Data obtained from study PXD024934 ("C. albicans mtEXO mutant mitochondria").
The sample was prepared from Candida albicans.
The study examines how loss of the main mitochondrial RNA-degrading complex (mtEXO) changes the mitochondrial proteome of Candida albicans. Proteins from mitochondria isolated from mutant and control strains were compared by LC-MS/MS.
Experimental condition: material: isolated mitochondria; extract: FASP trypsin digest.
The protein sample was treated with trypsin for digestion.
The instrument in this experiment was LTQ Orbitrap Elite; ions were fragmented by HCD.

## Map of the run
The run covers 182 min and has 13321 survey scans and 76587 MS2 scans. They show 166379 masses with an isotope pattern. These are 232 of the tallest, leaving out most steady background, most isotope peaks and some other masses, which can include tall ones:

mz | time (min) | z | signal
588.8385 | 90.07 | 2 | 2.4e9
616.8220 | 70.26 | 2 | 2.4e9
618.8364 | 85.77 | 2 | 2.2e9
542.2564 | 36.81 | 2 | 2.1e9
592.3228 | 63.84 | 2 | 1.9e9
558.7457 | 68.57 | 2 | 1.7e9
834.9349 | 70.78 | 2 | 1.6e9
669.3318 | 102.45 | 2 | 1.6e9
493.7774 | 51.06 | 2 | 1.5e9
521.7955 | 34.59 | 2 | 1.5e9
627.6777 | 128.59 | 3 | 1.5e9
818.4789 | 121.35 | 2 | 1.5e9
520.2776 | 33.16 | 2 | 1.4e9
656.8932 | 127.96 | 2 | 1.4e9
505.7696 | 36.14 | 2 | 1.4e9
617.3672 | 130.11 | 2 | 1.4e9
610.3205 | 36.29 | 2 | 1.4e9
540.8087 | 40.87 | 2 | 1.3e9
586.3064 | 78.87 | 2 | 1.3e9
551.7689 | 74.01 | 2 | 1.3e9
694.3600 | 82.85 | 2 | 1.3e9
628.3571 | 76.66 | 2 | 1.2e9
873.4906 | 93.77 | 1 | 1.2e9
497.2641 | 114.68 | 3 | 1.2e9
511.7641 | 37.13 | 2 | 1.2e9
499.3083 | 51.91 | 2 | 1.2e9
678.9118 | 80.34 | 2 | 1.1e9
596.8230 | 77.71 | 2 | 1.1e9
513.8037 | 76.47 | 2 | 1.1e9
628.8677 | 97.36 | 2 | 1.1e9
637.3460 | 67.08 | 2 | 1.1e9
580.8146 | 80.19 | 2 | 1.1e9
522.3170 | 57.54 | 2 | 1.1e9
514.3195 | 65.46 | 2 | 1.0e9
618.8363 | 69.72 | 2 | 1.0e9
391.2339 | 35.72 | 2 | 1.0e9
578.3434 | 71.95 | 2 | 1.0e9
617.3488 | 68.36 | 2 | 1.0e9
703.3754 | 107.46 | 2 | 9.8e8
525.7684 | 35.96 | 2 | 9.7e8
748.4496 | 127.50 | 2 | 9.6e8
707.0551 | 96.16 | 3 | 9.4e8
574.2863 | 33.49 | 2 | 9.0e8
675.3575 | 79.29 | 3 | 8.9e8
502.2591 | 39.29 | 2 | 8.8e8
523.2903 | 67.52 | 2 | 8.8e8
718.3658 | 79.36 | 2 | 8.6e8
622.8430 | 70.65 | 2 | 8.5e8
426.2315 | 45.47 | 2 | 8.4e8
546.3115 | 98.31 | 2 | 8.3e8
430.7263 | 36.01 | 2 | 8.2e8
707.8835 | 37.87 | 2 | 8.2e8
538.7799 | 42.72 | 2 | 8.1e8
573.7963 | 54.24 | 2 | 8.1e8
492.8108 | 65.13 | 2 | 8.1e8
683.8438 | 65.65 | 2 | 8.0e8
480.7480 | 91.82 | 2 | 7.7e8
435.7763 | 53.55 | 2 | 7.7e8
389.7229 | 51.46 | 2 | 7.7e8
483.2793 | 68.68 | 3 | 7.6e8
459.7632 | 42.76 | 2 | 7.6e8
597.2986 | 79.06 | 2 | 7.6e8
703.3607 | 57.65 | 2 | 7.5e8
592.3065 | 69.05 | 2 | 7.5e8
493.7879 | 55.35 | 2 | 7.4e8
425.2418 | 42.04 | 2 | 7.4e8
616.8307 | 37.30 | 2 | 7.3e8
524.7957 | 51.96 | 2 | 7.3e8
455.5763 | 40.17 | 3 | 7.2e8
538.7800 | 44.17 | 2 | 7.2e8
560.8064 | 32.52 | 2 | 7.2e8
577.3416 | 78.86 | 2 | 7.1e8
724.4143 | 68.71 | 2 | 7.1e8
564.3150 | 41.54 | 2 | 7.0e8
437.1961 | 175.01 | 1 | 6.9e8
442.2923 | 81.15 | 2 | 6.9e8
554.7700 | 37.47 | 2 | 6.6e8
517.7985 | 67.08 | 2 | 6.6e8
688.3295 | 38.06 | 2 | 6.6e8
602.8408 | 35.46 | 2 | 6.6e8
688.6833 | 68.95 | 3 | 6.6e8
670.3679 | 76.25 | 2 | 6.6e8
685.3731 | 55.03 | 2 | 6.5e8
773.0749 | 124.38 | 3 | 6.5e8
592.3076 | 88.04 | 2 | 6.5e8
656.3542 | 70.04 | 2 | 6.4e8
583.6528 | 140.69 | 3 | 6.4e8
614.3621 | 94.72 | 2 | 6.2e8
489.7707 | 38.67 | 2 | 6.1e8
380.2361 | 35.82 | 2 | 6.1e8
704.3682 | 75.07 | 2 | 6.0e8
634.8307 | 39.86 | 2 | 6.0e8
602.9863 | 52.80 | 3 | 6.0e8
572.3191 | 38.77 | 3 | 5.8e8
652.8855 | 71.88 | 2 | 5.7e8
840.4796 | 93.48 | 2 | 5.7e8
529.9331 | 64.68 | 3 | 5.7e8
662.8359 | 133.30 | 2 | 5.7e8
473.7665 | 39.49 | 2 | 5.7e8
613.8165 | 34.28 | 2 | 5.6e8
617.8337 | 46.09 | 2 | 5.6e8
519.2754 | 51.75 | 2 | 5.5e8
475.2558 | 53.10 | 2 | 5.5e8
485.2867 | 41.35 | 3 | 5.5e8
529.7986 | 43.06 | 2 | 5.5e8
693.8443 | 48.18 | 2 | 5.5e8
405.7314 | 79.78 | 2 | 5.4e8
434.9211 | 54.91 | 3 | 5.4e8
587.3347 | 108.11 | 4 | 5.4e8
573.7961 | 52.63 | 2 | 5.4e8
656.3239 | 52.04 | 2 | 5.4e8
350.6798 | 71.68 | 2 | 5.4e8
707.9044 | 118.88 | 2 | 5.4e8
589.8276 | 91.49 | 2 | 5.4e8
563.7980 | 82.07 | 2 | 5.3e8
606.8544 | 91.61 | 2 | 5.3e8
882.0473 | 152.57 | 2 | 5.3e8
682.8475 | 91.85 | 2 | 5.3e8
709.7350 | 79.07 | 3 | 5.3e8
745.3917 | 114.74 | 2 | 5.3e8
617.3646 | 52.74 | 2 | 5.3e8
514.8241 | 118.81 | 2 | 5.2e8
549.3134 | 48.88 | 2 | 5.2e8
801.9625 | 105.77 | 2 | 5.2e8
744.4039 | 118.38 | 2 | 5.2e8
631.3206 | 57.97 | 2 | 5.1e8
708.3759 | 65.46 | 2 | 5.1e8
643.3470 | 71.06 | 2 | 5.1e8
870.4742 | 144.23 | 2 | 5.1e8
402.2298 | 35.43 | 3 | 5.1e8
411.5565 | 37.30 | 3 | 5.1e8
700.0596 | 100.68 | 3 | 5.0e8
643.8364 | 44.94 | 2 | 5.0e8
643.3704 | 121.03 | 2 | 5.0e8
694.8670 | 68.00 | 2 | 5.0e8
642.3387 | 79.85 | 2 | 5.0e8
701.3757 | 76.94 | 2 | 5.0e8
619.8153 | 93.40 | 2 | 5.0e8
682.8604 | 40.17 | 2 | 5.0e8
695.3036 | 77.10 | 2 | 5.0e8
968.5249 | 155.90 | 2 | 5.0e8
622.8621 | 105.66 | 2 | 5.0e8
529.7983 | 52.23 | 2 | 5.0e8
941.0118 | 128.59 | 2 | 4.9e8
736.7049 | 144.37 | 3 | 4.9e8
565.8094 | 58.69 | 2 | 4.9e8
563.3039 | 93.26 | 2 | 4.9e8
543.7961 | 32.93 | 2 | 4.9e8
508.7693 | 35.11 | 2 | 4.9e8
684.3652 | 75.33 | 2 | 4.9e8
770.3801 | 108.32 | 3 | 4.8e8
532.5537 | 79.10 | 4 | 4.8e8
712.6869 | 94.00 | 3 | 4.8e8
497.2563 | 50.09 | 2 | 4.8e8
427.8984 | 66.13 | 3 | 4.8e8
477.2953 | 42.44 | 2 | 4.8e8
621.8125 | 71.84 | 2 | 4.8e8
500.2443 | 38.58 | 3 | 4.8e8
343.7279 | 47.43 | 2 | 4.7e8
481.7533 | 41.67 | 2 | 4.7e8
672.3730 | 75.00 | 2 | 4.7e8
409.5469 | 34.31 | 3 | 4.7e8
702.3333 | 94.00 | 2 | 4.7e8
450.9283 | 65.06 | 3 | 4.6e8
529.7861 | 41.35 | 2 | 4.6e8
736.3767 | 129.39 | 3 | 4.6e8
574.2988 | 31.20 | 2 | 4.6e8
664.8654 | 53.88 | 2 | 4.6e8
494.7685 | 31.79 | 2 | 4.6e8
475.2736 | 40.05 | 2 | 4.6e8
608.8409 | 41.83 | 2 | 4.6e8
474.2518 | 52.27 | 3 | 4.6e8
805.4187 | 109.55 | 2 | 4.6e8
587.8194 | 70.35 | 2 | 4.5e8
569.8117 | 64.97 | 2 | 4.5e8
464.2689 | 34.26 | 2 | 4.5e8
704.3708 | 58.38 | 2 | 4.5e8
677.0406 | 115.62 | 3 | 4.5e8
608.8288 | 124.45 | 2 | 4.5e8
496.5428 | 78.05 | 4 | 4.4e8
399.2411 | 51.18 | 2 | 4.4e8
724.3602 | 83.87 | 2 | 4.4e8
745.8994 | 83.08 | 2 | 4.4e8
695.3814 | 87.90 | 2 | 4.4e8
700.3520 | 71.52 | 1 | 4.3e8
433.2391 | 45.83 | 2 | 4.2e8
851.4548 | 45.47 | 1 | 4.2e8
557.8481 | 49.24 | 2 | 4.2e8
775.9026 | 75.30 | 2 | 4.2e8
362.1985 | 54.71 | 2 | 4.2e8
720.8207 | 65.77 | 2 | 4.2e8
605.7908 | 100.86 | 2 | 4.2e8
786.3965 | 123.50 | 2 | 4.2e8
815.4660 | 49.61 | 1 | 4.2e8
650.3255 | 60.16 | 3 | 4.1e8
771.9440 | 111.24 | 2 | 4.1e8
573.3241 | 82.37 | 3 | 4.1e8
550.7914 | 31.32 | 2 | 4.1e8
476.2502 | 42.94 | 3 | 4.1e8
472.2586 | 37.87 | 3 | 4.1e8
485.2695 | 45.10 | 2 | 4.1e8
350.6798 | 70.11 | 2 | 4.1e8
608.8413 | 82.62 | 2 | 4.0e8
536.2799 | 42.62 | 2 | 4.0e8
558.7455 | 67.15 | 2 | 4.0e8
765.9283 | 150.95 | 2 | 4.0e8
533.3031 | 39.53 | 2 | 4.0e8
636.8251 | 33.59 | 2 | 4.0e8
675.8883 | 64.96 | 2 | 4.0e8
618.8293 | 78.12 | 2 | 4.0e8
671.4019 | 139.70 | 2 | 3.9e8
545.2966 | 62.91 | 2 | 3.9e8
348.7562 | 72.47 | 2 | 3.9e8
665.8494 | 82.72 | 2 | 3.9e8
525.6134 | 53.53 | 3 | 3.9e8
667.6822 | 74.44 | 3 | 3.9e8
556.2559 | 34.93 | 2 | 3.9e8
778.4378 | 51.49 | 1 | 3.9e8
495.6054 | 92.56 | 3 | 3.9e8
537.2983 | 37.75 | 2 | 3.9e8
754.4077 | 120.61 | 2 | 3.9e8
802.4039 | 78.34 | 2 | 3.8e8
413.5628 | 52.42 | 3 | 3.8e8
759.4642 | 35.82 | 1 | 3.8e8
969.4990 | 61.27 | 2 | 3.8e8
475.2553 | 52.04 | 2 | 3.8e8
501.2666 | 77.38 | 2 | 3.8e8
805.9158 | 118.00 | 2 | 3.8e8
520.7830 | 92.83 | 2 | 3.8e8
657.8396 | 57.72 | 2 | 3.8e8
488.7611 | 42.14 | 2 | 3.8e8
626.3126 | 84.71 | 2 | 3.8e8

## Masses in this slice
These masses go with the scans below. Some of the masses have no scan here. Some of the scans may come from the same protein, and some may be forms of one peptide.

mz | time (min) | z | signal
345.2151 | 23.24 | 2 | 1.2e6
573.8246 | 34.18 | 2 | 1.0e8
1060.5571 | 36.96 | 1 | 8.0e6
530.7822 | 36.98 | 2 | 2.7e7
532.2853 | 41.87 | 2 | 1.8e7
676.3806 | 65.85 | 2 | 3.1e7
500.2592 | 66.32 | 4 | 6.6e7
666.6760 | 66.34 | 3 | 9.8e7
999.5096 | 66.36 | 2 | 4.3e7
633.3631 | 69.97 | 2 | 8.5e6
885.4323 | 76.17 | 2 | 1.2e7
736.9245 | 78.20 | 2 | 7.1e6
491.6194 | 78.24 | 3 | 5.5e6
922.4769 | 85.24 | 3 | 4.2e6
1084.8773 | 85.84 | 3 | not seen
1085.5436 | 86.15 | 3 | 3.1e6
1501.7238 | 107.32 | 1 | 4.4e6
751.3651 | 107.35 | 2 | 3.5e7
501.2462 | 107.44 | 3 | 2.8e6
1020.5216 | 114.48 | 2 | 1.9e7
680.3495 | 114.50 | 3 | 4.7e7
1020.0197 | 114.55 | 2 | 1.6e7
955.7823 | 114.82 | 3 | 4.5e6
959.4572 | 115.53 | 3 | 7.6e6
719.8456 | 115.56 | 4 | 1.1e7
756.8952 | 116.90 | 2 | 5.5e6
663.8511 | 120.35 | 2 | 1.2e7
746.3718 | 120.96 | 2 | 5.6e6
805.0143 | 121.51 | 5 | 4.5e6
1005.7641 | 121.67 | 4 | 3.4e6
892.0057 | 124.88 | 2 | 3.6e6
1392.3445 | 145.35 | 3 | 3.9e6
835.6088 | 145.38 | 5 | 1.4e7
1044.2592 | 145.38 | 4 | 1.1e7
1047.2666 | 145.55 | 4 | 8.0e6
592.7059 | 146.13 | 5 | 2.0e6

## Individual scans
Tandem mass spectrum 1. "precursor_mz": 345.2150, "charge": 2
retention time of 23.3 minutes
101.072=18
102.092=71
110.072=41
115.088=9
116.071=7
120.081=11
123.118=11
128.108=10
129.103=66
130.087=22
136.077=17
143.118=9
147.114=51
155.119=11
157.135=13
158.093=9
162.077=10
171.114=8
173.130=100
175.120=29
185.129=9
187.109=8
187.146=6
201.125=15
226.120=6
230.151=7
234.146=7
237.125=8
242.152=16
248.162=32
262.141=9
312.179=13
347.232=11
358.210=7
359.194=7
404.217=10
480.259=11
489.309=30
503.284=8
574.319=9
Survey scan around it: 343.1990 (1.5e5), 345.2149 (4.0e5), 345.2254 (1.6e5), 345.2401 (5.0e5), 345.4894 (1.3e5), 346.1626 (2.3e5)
Peptide call: TVGTLAK
Probability: 0.40
Peak annotations:
147.114 y1
489.309 y5
201.125 b2
359.194 b4
129.103 y1-18
130.087 y1-17
173.130 a2
230.151 a3

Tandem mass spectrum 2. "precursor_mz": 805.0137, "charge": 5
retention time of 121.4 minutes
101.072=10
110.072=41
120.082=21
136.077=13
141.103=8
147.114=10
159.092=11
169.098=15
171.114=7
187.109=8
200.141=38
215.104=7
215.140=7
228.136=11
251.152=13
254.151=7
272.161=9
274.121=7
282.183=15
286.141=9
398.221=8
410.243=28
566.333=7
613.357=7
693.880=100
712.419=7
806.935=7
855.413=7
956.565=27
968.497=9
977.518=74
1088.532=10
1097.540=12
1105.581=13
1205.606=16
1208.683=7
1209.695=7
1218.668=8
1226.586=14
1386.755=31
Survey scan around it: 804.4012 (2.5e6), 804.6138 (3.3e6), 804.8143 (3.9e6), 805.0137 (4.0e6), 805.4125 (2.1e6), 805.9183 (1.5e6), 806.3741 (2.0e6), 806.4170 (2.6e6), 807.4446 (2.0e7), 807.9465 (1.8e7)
Peptide call: DVAVHPENHPDSVLVDVREPTEFGDGHIPGALNIPFK via the M+3 peak
Probability: 0.55
Peak annotations:
147.114 y1
956.565 y9
215.104 b2
286.141 b3
187.109 a2
110.072 Imm-H
120.082 Imm-F

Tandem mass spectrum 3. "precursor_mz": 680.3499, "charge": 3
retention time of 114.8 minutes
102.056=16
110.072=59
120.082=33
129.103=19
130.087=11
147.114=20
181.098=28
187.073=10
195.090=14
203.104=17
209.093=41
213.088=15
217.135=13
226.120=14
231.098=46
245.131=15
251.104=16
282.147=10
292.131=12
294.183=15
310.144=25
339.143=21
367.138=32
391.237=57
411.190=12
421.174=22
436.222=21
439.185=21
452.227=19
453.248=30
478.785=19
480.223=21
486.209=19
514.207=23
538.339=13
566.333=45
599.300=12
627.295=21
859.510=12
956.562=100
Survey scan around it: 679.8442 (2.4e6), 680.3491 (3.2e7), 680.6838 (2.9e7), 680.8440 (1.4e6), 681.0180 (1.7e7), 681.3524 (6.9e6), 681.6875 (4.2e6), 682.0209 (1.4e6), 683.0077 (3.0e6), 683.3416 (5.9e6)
Peptide call: EPTEFGDGHIPGALNIPFK
Probability: 0.90
Peak annotations:
147.114 y1
294.183 y2
391.237 y3
859.510 y8
956.562 y9
478.785 y9(2+)
129.103 y1-18
130.087 y1-17
209.093 b2-18
310.144 b3-18
439.185 b4-18
102.056 a1
195.090 internal GH
203.104 internal TE-28
213.088 internal TE-18
217.135 internal PF-28
226.120 internal PGA
231.098 internal TE
245.131 internal PF
367.138 internal GDGH
453.248 internal PGALN
566.333 internal PGALNI
110.072 Imm-H
120.082 Imm-F

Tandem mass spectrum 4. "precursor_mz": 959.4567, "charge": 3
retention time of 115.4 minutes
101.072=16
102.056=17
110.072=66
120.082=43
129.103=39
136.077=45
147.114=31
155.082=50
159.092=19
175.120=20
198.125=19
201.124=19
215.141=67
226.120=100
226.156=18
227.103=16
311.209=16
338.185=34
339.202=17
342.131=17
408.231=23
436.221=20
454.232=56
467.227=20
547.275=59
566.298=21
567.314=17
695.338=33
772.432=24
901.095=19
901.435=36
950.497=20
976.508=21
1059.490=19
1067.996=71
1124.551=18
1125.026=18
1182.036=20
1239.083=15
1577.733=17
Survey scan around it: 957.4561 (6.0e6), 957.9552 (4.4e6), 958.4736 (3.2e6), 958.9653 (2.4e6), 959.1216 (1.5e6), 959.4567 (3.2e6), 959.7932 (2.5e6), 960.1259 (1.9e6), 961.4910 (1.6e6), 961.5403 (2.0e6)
Peptide call: SSPGALDLPEEDFQEHFGFPKPSTDK via the M+1 peak
Probability: 0.90
Peak annotations:
147.114 y1
547.275 y5
338.185 y6(2+)
772.432 y7
976.508 y9
695.338 y12(2+)
1067.996 y18(2+)
1124.551 y19(2+)
1182.036 y20(2+)
129.103 y1-18
1059.490 y18-17(2+)
226.120 internal PGA
339.202 internal PGAL
454.232 internal PGALD
567.314 internal PGALDL
101.072 Imm-Q
102.056 Imm-E
110.072 Imm-H
120.082 Imm-F

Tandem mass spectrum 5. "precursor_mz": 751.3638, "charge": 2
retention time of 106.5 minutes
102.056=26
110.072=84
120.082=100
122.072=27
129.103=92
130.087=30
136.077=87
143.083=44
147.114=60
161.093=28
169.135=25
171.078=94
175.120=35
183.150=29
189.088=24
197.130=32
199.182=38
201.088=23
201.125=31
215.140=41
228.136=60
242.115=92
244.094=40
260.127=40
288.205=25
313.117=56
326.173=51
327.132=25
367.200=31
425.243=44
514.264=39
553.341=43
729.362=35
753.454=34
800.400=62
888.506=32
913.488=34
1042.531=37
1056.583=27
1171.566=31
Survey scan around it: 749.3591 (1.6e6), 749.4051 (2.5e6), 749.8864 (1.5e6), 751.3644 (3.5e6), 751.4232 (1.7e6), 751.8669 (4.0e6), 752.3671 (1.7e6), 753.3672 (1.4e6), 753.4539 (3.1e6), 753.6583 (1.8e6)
Peptide call: STAAEELANTFGYK
Probability: 0.99
Peak annotations:
147.114 y1
367.200 y3
514.264 y4
729.362 y6
800.400 y7
913.488 y8
1042.531 y9
1171.566 y10
189.088 b2
260.127 b3
129.103 y1-18
130.087 y1-17
171.078 b2-18
242.115 b3-18
161.093 a2
143.083 internal AA
201.088 internal AE
102.056 Imm-E
120.082 Imm-F
136.077 Imm-Y

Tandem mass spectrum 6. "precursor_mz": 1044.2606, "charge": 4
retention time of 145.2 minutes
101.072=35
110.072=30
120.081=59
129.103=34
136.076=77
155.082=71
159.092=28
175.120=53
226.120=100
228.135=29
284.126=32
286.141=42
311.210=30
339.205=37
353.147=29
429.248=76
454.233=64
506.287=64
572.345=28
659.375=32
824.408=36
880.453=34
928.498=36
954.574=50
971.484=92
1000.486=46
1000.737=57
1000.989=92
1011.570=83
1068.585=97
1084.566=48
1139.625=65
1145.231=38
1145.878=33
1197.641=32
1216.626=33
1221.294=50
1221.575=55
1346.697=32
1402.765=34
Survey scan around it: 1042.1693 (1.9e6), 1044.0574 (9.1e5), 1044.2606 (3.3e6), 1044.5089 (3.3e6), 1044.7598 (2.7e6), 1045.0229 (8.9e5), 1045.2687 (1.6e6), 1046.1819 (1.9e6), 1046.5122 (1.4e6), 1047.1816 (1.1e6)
Peptide call: SSPGALDLSEEDFQEHFGFPKPSTDKELIFYC[+57.0215]LGGVR via the M+1 peak
Probability: 0.60
Peak annotations:
175.120 y1
824.408 y7
971.484 y8
1084.566 y9
1197.641 y10
1000.486 y35(4+)
226.120 internal PGA
228.135 internal LGG
286.141 internal PST
339.205 internal PGAL
454.233 internal PGALD
101.072 Imm-Q
110.072 Imm-H
120.081 Imm-F
136.076 Imm-Y
1000.737 y35(4+) M+1
1000.989 y35(4+) M+2

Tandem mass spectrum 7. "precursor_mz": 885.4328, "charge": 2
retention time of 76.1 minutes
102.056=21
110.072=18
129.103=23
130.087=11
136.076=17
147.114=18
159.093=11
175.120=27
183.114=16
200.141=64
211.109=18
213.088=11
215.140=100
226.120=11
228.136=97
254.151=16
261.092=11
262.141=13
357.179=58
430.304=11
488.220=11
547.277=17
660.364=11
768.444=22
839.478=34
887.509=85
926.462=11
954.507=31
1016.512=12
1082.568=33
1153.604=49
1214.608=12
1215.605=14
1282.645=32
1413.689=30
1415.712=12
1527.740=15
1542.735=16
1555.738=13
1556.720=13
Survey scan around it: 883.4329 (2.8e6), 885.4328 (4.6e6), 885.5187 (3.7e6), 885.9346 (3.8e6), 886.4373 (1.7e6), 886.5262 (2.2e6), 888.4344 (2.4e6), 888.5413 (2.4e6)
Peptide call: NLEMEAQDASNRPVPV
Probability: 0.99
Peak annotations:
215.140 y2
768.444 y7
839.478 y8
954.507 y9
1082.568 y10
1153.604 y11
1282.645 y12
1413.689 y13
1542.735 y14
228.136 b2
357.179 b3
488.220 b4
1555.738 b14
211.109 b2-17
200.141 a2
1527.740 a14
261.092 internal EM
102.056 Imm-E

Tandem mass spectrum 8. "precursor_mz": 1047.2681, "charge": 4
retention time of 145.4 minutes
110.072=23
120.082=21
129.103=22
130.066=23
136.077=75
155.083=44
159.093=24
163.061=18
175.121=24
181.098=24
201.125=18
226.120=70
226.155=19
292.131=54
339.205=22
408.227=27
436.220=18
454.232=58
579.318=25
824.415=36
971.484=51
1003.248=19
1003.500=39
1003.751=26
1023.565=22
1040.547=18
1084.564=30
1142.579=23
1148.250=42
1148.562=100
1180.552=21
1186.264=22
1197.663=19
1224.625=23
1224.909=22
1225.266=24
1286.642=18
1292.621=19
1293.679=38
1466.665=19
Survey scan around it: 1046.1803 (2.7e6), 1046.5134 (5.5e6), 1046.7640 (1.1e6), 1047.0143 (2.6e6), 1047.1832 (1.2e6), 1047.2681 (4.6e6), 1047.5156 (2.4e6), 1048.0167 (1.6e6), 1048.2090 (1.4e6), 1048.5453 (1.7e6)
Peptide call: SSPGALDLPEEDFQEHFGFPKPSTDKELIFYC[+57.0215]LGGVR via the M+3 peak
Probability: 0.60
Peak annotations:
175.121 y1
824.415 y7
971.484 y8
1084.564 y9
1197.663 y10
1040.547 y18(2+)
1142.579 y20(2+)
226.120 internal PGA
339.205 internal PGAL
454.232 internal PGALD
110.072 Imm-H
120.082 Imm-F
136.077 Imm-Y

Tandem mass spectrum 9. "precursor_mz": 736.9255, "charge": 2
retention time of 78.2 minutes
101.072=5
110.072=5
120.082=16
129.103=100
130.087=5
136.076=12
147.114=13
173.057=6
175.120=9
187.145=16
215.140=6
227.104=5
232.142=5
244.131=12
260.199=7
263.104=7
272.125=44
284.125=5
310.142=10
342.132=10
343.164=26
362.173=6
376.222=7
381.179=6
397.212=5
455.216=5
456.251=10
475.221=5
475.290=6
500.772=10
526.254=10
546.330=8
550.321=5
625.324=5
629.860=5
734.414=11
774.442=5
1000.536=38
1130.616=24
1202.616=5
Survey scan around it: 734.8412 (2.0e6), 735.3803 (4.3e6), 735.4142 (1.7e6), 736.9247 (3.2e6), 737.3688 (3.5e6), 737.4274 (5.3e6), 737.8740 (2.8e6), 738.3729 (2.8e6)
Peptide call: TLKPGEIPDYVIK
Probability: 0.90
Peak annotations:
147.114 y1
260.199 y2
734.414 y6
1130.616 y10
629.860 y11(2+)
215.140 b2
129.103 y1-18
130.087 y1-17
187.145 a2
136.076 Imm-Y

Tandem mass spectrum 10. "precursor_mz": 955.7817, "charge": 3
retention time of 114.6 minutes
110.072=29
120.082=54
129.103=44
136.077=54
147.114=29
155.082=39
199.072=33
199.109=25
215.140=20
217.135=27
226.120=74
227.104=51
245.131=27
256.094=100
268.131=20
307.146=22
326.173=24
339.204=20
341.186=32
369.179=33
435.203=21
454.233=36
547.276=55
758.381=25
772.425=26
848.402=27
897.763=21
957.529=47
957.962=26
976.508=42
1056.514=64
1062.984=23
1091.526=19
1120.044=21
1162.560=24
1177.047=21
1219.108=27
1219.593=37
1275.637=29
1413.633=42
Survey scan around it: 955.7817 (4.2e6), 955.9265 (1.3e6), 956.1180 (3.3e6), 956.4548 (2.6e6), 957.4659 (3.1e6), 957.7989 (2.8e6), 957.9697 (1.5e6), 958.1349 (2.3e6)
Peptide call: SSPGALDLSEEDFQEHFGFPKPSTDK
Probability: 0.60
Peak annotations:
147.114 y1
547.276 y5
772.425 y7
976.508 y9
1062.984 y18(2+)
1177.047 y20(2+)
897.763 y24(3+)
129.103 y1-18
226.120 internal PGA
339.204 internal PGAL
454.233 internal PGALD
110.072 Imm-H
120.082 Imm-F

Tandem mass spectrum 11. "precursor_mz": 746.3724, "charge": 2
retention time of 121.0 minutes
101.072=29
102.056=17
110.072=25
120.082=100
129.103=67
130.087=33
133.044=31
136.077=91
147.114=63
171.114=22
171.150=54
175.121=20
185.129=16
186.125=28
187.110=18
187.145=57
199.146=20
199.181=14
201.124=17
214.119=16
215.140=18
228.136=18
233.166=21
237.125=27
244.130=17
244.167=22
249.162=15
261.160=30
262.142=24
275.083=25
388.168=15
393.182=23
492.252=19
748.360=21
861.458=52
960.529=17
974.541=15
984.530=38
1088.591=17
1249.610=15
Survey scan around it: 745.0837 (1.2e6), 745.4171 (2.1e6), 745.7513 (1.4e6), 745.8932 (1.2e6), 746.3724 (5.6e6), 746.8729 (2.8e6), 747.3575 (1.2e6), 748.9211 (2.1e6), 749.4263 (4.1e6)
Peptide call: SGVC[+57.0215]NILQQVMDK
Probability: 0.99
Peak annotations:
147.114 y1
262.142 y2
393.182 y3
492.252 y4
748.360 y6
861.458 y7
974.541 y8
1088.591 y9
244.130 b3
129.103 y1-18
130.087 y1-17
388.168 internal C[+57.0215]NI
101.072 Imm-Q
133.044 Imm-C(cam)

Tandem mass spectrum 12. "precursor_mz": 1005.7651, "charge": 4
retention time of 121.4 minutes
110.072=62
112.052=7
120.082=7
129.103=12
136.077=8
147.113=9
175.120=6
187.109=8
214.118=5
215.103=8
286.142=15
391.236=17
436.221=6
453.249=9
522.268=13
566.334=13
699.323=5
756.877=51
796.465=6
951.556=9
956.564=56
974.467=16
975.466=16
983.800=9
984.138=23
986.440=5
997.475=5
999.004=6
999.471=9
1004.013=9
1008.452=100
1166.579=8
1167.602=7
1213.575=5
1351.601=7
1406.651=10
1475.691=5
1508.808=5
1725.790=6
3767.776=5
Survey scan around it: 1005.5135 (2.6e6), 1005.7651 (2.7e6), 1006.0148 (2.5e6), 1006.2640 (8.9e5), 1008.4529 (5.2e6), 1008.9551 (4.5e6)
Peptide call: DVAVHPENHPDSVLVDVREPTEFGDGHIPGALNIPFK via the M+2 peak
Probability: 0.90
Peak annotations:
147.113 y1
391.236 y3
956.564 y9
215.103 b2
286.142 b3
522.268 b5
999.471 b9
699.323 b13(2+)
1406.651 b26(2+)
983.800 b27(3+)
129.103 y1-18
187.109 a2
453.249 internal PGALN
566.334 internal PGALNI
110.072 Imm-H
120.082 Imm-F
984.138 b27(3+) M+1

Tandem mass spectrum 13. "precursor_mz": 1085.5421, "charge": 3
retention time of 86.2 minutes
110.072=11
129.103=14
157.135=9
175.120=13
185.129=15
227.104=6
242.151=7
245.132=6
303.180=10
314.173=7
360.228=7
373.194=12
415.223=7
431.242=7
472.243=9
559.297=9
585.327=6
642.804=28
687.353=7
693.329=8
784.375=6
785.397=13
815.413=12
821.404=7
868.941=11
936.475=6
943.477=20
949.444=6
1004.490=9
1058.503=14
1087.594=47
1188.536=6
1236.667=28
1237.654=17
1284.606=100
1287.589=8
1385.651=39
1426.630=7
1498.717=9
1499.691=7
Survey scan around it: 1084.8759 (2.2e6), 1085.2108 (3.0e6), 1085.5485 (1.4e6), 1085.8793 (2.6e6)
Peptide call: IAETGIDETGKPLDSNLLTPEDQQQQQQR via the M+2 peak
Probability: 0.95
Runners-up: IAETGIDETGKPLDSN[+0.9840]LLTPEDQQQQQQR via the M+1 peak (0.05)
Deamidation and a 13C precursor both add about 1 Da.
Peak annotations for the first candidate:
175.120 y1
303.180 y2
431.242 y3
559.297 y4
687.353 y5
815.413 y6
943.477 y7
1058.503 y8
1284.606 y10
642.804 y10(2+)
1385.651 y11
693.329 y11(2+)
185.129 b2
314.173 b3
415.223 b4
472.243 b5
585.327 b6
821.404 b16(2+)
868.941 b17-18(2+)
157.135 a2
227.104 internal PE

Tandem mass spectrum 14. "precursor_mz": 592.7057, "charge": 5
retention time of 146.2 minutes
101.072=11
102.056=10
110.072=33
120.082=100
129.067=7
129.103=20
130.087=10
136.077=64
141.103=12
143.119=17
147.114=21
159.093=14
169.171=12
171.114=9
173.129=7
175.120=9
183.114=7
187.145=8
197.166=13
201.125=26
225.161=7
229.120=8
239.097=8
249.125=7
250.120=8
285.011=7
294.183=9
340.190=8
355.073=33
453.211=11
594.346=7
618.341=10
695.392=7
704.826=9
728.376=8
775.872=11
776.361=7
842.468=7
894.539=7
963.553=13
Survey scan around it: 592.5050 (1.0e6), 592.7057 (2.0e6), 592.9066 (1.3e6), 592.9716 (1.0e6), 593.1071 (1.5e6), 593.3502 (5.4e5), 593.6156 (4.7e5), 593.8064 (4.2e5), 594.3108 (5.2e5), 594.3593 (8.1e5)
Peptide call: QNLDPFNYYTDKEIWHALELAHLK via the M+1 peak
Probability: 0.60
Runners-up: SLQDDKLLSNDDAKVNEIC[+57.0215]VIGGNTIK (0.05)
The fragments do not clearly separate these candidates.
Peak annotations for the first candidate:
147.114 y1
894.539 y8
129.103 y1-18
130.087 y1-17
453.211 b4-18
101.072 a1
201.125 internal LD-28
229.120 internal LD
102.056 Imm-E
110.072 Imm-H
120.082 Imm-F
136.077 Imm-Y
159.093 Imm-W

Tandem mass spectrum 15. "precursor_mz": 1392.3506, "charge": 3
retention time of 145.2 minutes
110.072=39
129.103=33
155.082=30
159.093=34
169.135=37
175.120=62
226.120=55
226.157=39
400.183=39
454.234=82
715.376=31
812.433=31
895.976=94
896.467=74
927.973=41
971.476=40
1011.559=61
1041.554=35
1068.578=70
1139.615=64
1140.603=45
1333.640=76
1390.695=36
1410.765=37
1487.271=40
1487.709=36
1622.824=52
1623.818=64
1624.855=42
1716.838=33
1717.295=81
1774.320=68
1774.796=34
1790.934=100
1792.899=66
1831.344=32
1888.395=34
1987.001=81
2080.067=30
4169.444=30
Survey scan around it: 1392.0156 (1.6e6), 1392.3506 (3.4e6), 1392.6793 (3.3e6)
Peptide call: SSPGALDLSEEDFQEHFGFPKPSTDKELIFYC[+57.0215]LGGVR via the M+2 peak
Probability: 0.50
Runners-up: SSPGALDLSEEDFQ[+0.9840]EHFGFPKPSTDKELIFYC[+57.0215]LGGVR via the M+1 peak (0.10)
Deamidation and a 13C precursor both add about 1 Da.
Peak annotations for the first candidate:
175.120 y1
971.476 y8
927.973 y16(2+)
2080.067 y18
1716.838 y29(2+)
1333.640 y35(3+)
400.183 b5
110.072 Imm-H

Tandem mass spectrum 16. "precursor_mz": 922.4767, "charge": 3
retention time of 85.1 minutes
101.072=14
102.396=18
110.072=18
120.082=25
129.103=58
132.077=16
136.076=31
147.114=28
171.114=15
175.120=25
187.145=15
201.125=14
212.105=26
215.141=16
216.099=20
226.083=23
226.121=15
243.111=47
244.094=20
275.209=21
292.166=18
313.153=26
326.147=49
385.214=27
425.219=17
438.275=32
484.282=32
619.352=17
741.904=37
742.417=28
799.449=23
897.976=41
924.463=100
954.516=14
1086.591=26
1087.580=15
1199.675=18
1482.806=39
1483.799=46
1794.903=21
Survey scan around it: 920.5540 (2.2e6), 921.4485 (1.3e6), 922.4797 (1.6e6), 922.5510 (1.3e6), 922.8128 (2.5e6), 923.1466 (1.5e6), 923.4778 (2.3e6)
Peptide call: NQTVTNAELPNTPADISTVHATTTLR
Probability: 0.90
Peak annotations:
175.120 y1
799.449 y7
1086.591 y10
1199.675 y11
1482.806 y14
741.904 y14(2+)
897.976 y17(2+)
954.516 y18(2+)
243.111 b2
226.083 b2-17
326.147 b3-18
425.219 b4-18
313.153 internal PNT
101.072 Imm-Q
110.072 Imm-H
1483.799 y14 M+1

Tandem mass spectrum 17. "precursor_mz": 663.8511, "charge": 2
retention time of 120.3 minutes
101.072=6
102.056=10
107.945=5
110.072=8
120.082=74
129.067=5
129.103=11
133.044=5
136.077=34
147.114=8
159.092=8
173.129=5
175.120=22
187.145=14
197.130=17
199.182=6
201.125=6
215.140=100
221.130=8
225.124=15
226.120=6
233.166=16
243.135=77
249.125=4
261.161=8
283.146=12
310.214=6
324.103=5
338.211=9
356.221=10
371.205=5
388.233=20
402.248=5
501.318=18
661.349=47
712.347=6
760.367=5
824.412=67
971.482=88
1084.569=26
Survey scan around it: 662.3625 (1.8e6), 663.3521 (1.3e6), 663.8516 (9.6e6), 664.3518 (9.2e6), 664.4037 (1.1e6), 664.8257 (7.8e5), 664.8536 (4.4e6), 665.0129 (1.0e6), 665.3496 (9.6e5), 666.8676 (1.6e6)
Peptide call: ELIFYC[+57.0215]LGGVR
Probability: 0.99
Peak annotations:
175.120 y1
388.233 y4
501.318 y5
661.349 y6
824.412 y7
971.482 y8
1084.569 y9
243.135 b2
356.221 b3
371.205 y4-17
225.124 b2-18
338.211 b3-18
102.056 a1
215.140 a2
233.166 internal IF-28
261.161 internal IF
324.103 internal YC[+57.0215]
120.082 Imm-F
133.044 Imm-C(cam)
136.077 Imm-Y

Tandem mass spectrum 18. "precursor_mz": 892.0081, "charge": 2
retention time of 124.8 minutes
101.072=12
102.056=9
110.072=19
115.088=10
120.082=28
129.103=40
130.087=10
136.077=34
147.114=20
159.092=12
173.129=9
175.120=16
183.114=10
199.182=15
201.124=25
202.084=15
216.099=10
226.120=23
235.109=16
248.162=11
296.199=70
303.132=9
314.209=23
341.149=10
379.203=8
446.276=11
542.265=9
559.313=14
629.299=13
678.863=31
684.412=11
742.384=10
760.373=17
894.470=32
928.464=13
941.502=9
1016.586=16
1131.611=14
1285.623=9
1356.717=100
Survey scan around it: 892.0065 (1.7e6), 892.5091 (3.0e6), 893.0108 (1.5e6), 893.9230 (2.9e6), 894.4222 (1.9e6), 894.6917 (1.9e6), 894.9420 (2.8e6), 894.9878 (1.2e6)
Peptide call: LSIIPQDSQLLEGTIR
Probability: 0.90
Peak annotations:
175.120 y1
446.276 y4
1016.586 y9
1131.611 y10
1356.717 y12
678.863 y12(2+)
201.124 b2
314.209 b3
183.114 b2-18
296.199 b3-18
173.129 a2
216.099 internal SQ
226.120 internal PQ
341.149 internal PQD
101.072 Imm-Q
102.056 Imm-E

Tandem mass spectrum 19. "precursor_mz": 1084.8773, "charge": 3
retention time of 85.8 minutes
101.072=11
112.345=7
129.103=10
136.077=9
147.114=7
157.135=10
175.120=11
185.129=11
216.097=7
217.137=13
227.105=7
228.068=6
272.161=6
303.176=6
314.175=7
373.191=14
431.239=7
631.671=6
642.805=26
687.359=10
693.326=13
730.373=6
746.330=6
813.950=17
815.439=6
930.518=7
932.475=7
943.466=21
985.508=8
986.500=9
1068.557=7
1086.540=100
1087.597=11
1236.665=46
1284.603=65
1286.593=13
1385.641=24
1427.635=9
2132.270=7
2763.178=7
Peptide call: IAETGIDETGKPLDSNLLTPEDQQQQQQR
Probability: 0.90
Peak annotations:
175.120 y1
303.176 y2
431.239 y3
687.359 y5
943.466 y7
1284.603 y10
642.805 y10(2+)
1385.641 y11
693.326 y11(2+)
185.129 b2
314.175 b3
157.135 a2
272.161 internal TGI
101.072 Imm-Q

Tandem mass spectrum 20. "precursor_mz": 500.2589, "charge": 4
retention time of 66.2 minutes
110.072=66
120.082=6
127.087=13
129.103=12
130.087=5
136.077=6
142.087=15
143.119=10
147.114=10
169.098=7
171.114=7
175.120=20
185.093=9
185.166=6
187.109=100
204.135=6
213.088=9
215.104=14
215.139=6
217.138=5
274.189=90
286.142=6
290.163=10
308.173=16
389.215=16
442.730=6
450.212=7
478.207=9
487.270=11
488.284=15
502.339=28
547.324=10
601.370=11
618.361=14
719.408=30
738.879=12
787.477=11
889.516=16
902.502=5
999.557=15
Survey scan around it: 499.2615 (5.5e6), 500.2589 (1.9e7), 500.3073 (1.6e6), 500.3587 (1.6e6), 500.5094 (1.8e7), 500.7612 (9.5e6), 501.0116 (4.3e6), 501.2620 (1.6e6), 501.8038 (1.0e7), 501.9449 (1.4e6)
Peptide call: DVAVHPENHPDSVLVDVR
Probability: 0.99
Peak annotations:
175.120 y1
274.189 y2
389.215 y3
488.284 y4
601.370 y5
787.477 y7
902.502 y8
999.557 y9
738.879 y13(2+)
215.104 b2
286.142 b3
187.109 a2
143.119 internal VA-28
171.114 internal VA
185.093 internal PD-28
213.088 internal PD
308.173 internal AVH
478.207 internal HPEN
110.072 Imm-H

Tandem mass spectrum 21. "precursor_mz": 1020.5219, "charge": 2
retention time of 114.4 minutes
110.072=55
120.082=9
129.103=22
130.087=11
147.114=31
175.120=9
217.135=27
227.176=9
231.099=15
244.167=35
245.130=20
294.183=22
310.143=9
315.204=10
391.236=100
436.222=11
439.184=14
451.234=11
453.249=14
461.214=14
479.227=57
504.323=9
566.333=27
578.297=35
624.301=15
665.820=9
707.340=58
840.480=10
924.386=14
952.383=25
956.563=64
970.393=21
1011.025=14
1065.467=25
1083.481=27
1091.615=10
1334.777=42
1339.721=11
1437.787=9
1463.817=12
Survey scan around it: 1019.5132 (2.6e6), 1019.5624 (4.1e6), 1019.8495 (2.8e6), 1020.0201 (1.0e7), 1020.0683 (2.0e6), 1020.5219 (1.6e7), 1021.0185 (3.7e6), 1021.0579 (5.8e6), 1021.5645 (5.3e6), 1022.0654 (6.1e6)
Peptide call: EPTEFGDGHIPGALNIPFK via the M+1 peak
Probability: 0.90
Peak annotations:
147.114 y1
294.183 y2
391.236 y3
504.323 y4
956.563 y9
970.393 b9
1083.481 b10
129.103 y1-18
130.087 y1-17
310.143 b3-18
439.184 b4-18
952.383 b9-18
1065.467 b10-18
1011.025 p-18(2+)
217.135 internal PF-28
231.099 internal TE
245.130 internal PF
453.249 internal PGALN
566.333 internal PGALNI
110.072 Imm-H
120.082 Imm-F

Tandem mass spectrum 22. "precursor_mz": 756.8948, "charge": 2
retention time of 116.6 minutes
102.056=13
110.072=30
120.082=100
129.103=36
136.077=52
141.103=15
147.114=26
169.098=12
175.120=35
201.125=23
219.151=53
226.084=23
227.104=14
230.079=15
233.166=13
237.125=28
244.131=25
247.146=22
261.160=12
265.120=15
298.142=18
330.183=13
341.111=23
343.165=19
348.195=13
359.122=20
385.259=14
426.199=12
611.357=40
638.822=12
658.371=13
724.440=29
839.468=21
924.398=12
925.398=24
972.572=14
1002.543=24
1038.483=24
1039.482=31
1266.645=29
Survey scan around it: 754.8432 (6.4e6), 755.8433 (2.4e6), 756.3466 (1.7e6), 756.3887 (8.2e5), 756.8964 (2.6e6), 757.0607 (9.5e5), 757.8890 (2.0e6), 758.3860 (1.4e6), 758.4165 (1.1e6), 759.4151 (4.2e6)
Peptide call: FVTYYDLPEPLR
Probability: 0.99
Peak annotations:
175.120 y1
385.259 y3
611.357 y5
724.440 y6
839.468 y7
1002.543 y8
1266.645 y10
247.146 b2
348.195 b3
330.183 b3-18
219.151 a2
201.125 internal VT
227.104 internal PE
237.125 internal TY-28
265.120 internal TY
102.056 Imm-E
120.082 Imm-F
136.077 Imm-Y

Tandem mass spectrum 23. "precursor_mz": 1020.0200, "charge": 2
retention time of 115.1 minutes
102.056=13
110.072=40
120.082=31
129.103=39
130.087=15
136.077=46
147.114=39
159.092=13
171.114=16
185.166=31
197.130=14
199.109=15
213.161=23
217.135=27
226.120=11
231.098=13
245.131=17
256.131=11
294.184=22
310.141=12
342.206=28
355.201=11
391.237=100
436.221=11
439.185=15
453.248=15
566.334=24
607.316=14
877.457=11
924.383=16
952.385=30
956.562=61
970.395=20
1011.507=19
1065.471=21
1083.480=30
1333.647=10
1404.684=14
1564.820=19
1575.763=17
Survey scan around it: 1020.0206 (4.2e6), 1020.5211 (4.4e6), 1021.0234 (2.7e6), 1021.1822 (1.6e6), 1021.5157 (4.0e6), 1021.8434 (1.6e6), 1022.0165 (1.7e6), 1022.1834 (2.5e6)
The same neutral mass as scan 3, in a different charge state and at about the same time. Shared peaks include scan 3's y1, y2, y3 and y9.
Peptide call: EPTEFGDGHIPGALNIPFK
Probability: 0.90
Peak annotations:
147.114 y1
294.184 y2
391.237 y3
956.562 y9
970.395 b9
1083.480 b10
129.103 y1-18
130.087 y1-17
310.141 b3-18
439.185 b4-18
952.385 b9-18
1065.471 b10-18
102.056 a1
199.109 a2
1011.507 p-17(2+)
217.135 internal PF-28
226.120 internal PGA
231.098 internal TE
245.131 internal PF
453.248 internal PGALN
566.334 internal PGALNI
110.072 Imm-H
120.082 Imm-F

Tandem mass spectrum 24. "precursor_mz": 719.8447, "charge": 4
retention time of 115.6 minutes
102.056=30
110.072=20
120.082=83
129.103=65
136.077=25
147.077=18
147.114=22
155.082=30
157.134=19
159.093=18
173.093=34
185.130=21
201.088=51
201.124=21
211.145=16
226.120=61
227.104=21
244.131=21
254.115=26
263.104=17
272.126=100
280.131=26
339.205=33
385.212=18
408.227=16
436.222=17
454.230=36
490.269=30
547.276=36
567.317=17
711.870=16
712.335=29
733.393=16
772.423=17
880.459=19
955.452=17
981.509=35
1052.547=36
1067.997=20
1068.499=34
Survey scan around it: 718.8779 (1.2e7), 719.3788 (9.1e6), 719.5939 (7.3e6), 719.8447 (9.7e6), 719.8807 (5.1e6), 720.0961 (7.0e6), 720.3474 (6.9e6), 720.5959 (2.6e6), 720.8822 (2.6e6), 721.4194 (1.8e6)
Peptide call: SSPGALDLPEEDFQEHFGFPKPSTDK via the M+1 peak
Probability: 0.60
Peak annotations:
147.114 y1
547.276 y5
772.423 y7
1067.997 y18(2+)
712.335 y18(3+)
272.126 b3
129.103 y1-18
173.093 y3-18(2+)
254.115 b3-18
147.077 a2
244.131 a3
226.120 internal PGA
339.205 internal PGAL
454.230 internal PGALD
567.317 internal PGALDL
102.056 Imm-E
110.072 Imm-H
120.082 Imm-F
1068.499 y18(2+) M+1

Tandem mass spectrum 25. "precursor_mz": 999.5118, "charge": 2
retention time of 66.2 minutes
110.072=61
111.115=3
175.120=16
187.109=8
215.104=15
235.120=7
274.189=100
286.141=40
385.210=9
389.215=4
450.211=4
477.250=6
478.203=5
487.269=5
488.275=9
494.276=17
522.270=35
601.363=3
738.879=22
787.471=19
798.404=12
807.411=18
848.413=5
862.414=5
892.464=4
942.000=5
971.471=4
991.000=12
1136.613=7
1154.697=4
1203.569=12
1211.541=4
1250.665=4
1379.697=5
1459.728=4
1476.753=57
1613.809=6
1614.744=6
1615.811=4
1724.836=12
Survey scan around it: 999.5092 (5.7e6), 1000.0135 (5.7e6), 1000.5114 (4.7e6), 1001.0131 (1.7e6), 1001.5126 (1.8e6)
The same neutral mass as scan 20, in a different charge state and at about the same time. The peaks in common include that scan's b2, b3, y1, y2, y3, y7 and y13(2+).
Peptide call: DVAVHPENHPDSVLVDVR
Probability: 0.99
Peak annotations:
175.120 y1
274.189 y2
389.215 y3
787.471 y7
1136.613 y10
1250.665 y11
1379.697 y12
1476.753 y13
738.879 y13(2+)
1613.809 y14
807.411 y14(2+)
892.464 y16(2+)
942.000 y17(2+)
215.104 b2
286.141 b3
385.210 b4
522.270 b5
862.414 b8
1211.541 b11
1724.836 b16
1459.728 y13-17
798.404 y14-18(2+)
187.109 a2
494.276 a5
991.000 p-17(2+)
235.120 internal HP
478.203 internal HPEN
110.072 Imm-H

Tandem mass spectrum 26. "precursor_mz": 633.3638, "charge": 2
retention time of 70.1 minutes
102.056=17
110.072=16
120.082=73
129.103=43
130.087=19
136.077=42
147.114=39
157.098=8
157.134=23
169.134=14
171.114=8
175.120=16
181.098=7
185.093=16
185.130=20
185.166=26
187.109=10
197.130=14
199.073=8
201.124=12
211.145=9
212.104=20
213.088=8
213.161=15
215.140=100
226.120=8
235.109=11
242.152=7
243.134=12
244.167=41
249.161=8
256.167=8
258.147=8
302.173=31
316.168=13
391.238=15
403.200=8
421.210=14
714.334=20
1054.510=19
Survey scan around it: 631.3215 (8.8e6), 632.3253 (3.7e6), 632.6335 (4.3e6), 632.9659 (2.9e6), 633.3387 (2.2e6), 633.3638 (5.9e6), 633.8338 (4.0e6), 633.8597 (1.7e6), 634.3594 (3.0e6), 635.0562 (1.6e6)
Peptide call: TPDILLEHVTK
Probability: 0.30
Peak annotations:
147.114 y1
129.103 y1-18
130.087 y1-17
181.098 b2-18
171.114 a2
102.056 Imm-E
110.072 Imm-H

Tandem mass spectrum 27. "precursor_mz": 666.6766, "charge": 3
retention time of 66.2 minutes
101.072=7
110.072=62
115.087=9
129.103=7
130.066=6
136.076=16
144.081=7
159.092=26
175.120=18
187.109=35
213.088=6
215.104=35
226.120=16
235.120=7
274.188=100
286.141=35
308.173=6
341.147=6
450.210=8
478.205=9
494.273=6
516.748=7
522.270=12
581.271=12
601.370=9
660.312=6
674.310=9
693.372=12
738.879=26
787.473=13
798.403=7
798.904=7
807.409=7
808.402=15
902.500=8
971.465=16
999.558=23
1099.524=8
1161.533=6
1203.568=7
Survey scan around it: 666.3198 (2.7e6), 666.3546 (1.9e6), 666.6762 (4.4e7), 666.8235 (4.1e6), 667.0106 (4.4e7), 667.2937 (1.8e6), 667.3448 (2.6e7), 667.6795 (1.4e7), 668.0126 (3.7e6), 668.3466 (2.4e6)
The same neutral mass as scan 25, in a different charge state and at about the same time. The peaks in common include scan 25's b2, b3, b5, y1, y2, y7, y13(2+) and y14(2+).
Peptide call: DVAVHPENHPDSVLVDVR
Probability: 0.99
Peak annotations:
175.120 y1
274.188 y2
601.370 y5
787.473 y7
902.500 y8
999.558 y9
738.879 y13(2+)
807.409 y14(2+)
215.104 b2
286.141 b3
522.270 b5
798.403 y14-18(2+)
187.109 a2
494.273 a5
213.088 internal PD
235.120 internal HP
308.173 internal AVH
341.147 internal PEN
478.205 internal HPEN
110.072 Imm-H
798.904 y14-18(2+) M+1

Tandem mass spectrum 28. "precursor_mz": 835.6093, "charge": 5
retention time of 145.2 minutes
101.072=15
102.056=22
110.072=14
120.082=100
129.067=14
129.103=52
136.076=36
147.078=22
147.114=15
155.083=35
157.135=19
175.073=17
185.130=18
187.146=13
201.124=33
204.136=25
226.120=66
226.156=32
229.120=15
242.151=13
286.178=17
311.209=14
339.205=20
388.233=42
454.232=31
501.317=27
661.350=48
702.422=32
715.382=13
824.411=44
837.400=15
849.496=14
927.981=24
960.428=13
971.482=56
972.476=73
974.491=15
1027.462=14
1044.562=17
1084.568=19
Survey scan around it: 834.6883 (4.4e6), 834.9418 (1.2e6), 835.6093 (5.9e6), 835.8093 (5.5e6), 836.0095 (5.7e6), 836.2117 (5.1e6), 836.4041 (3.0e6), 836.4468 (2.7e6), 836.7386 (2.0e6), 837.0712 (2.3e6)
Peptide call: SSPGALDLSEEDFQEHFGFPKPSTDKELIFYC[+57.0215]LGGVR via the M+1 peak
Probability: 0.60
Peak annotations:
388.233 y4
501.317 y5
661.350 y6
824.411 y7
971.482 y8
1084.568 y9
927.981 y16(2+)
175.073 b2
147.078 a2
129.067 internal GA
155.083 internal PG
157.135 internal AL-28
185.130 internal AL
201.124 internal LS
226.120 internal PGA
226.156 internal PK
229.120 internal LD
242.151 internal GAL
339.205 internal PGAL
454.232 internal PGALD
101.072 Imm-Q
102.056 Imm-E
110.072 Imm-H
120.082 Imm-F
136.076 Imm-Y

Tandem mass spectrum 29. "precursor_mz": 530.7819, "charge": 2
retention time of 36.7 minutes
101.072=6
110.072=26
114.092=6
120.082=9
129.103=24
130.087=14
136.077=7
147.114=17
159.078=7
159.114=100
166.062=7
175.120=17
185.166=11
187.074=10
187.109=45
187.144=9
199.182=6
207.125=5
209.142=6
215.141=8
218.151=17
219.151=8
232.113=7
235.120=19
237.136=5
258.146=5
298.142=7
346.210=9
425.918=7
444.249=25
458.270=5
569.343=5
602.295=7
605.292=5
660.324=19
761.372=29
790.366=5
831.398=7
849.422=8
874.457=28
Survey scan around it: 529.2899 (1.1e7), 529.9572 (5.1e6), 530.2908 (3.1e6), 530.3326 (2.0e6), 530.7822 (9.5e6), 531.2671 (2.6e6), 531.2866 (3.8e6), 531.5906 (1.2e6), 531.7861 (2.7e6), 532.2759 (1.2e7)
Peptide call: SVLTESPEAK
Probability: 0.99
Peak annotations:
147.114 y1
218.151 y2
444.249 y4
660.324 y6
761.372 y7
874.457 y8
187.109 b2
129.103 y1-18
130.087 y1-17
159.114 a2
187.144 internal LT-28
215.141 internal LT
298.142 internal PEA

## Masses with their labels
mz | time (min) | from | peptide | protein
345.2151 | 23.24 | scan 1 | TVGTLAK (only a guess) | Protein FMP42 (Q59MZ6), if the peptide is right
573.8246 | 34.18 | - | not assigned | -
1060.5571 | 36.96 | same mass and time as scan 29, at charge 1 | SVLTESPEAK | Thiosulfate sulfurtransferase (A0A1D8PTD8)
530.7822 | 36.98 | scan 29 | SVLTESPEAK | Thiosulfate sulfurtransferase (A0A1D8PTD8)
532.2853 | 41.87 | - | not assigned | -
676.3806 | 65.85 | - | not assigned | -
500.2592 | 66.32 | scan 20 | DVAVHPENHPDSVLVDVR | Thiosulfate sulfurtransferase (A0A1D8PTD8)
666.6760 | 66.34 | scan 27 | DVAVHPENHPDSVLVDVR | Thiosulfate sulfurtransferase (A0A1D8PTD8)
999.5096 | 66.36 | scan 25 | DVAVHPENHPDSVLVDVR | Thiosulfate sulfurtransferase (A0A1D8PTD8)
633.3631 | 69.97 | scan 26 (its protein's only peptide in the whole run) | TPDILLEHVTK (only a guess) | RAVE complex protein Rav1 C-terminal domain-containing protein (Q5A7S2), if the peptide is right (rests on one peptide)
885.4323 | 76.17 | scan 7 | NLEMEAQDASNRPVPV | Protein FMP42 (Q59MZ6)
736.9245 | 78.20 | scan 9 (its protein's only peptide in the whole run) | TLKPGEIPDYVIK | Vacuolar protein sorting-associated protein 62 (A0A1D8PMC1) (rests on one peptide)
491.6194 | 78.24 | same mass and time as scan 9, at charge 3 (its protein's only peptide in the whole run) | TLKPGEIPDYVIK | Vacuolar protein sorting-associated protein 62 (A0A1D8PMC1) (rests on one peptide)
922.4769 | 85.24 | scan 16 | NQTVTNAELPNTPADISTVHATTTLR | ATP-binding cassette bilirubin transporter (A0A1D8PTN6)
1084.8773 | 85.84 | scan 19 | IAETGIDETGKPLDSNLLTPEDQQQQQQR | Protein FMP42 (Q59MZ6)
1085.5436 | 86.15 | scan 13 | IAETGIDETGKPLDSNLLTPEDQQQQQQR via the M+2 peak | Protein FMP42 (Q59MZ6)
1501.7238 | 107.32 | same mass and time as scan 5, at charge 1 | STAAEELANTFGYK | Thiosulfate sulfurtransferase (A0A1D8PTD8)
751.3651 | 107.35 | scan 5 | STAAEELANTFGYK | Thiosulfate sulfurtransferase (A0A1D8PTD8)
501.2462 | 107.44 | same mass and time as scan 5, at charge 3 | STAAEELANTFGYK | Thiosulfate sulfurtransferase (A0A1D8PTD8)
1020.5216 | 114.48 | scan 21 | EPTEFGDGHIPGALNIPFK via the M+1 peak | Thiosulfate sulfurtransferase (A0A1D8PTD8)
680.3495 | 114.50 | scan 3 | EPTEFGDGHIPGALNIPFK | Thiosulfate sulfurtransferase (A0A1D8PTD8)
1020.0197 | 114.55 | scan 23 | EPTEFGDGHIPGALNIPFK | Thiosulfate sulfurtransferase (A0A1D8PTD8)
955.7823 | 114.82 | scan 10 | SSPGALDLSEEDFQEHFGFPKPSTDK (uncertain) | a variant or close relative of Thiosulfate sulfurtransferase (A0A1D8PTD8), if the peptide is right
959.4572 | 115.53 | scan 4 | SSPGALDLPEEDFQEHFGFPKPSTDK via the M+1 peak | Thiosulfate sulfurtransferase (A0A1D8PTD8)
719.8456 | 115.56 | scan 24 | SSPGALDLPEEDFQEHFGFPKPSTDK via the M+1 peak (uncertain) | Thiosulfate sulfurtransferase (A0A1D8PTD8), if the peptide is right
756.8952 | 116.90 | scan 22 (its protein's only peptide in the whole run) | FVTYYDLPEPLR | NMD5 (rests on one peptide)
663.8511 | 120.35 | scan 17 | ELIFYC[+57.0215]LGGVR | Thiosulfate sulfurtransferase (A0A1D8PTD8)
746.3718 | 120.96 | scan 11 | SGVC[+57.0215]NILQQVMDK | Protein FMP42 (Q59MZ6)
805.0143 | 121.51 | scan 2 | DVAVHPENHPDSVLVDVREPTEFGDGHIPGALNIPFK via the M+3 peak (uncertain) | Thiosulfate sulfurtransferase (A0A1D8PTD8), if the peptide is right
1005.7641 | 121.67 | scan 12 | DVAVHPENHPDSVLVDVREPTEFGDGHIPGALNIPFK via the M+2 peak | Thiosulfate sulfurtransferase (A0A1D8PTD8)
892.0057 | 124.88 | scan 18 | LSIIPQDSQLLEGTIR | ATP-binding cassette bilirubin transporter (A0A1D8PTN6)
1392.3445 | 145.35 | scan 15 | SSPGALDLSEEDFQEHFGFPKPSTDKELIFYC[+57.0215]LGGVR via the M+2 peak (uncertain) | a variant or close relative of Thiosulfate sulfurtransferase (A0A1D8PTD8), if the peptide is right
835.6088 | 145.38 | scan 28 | SSPGALDLSEEDFQEHFGFPKPSTDKELIFYC[+57.0215]LGGVR via the M+1 peak (uncertain) | a variant or close relative of Thiosulfate sulfurtransferase (A0A1D8PTD8), if the peptide is right
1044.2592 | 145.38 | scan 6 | SSPGALDLSEEDFQEHFGFPKPSTDKELIFYC[+57.0215]LGGVR via the M+1 peak (uncertain) | a variant or close relative of Thiosulfate sulfurtransferase (A0A1D8PTD8), if the peptide is right
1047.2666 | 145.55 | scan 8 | SSPGALDLPEEDFQEHFGFPKPSTDKELIFYC[+57.0215]LGGVR via the M+3 peak (uncertain) | Thiosulfate sulfurtransferase (A0A1D8PTD8), if the peptide is right
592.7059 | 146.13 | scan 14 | QNLDPFNYYTDKEIWHALELAHLK via the M+1 peak (uncertain) | ATP-binding cassette bilirubin transporter (A0A1D8PTN6), if the peptide is right

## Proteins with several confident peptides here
- Scans 3, 4, 5, 12, 17, 20, 21, 23, 25, 27 and 29: 7 peptides of Thiosulfate sulfurtransferase (CAALFM_CR07020WA, A0A1D8PTD8). These scans cover residues 56-65 and 74-161 of its 181 residues. Scans 2, 6, 8, 10, 15, 24 and 28 may belong here too.
- Scans 7, 11, 13 and 19: 3 peptides of Protein FMP42 (CAALFM_CR04760CA, Q59MZ6). These scans cover residues 242-270, 491-503 and 546-561 of its 561 residues. Scan 1 may belong here too.
- Scans 16 and 18: 2 peptides of ATP-binding cassette bilirubin transporter (CAALFM_CR08200CA, A0A1D8PTN6). These scans cover residues 235-260 and 1319-1334 of its 1490 residues. Scan 14 may belong here too.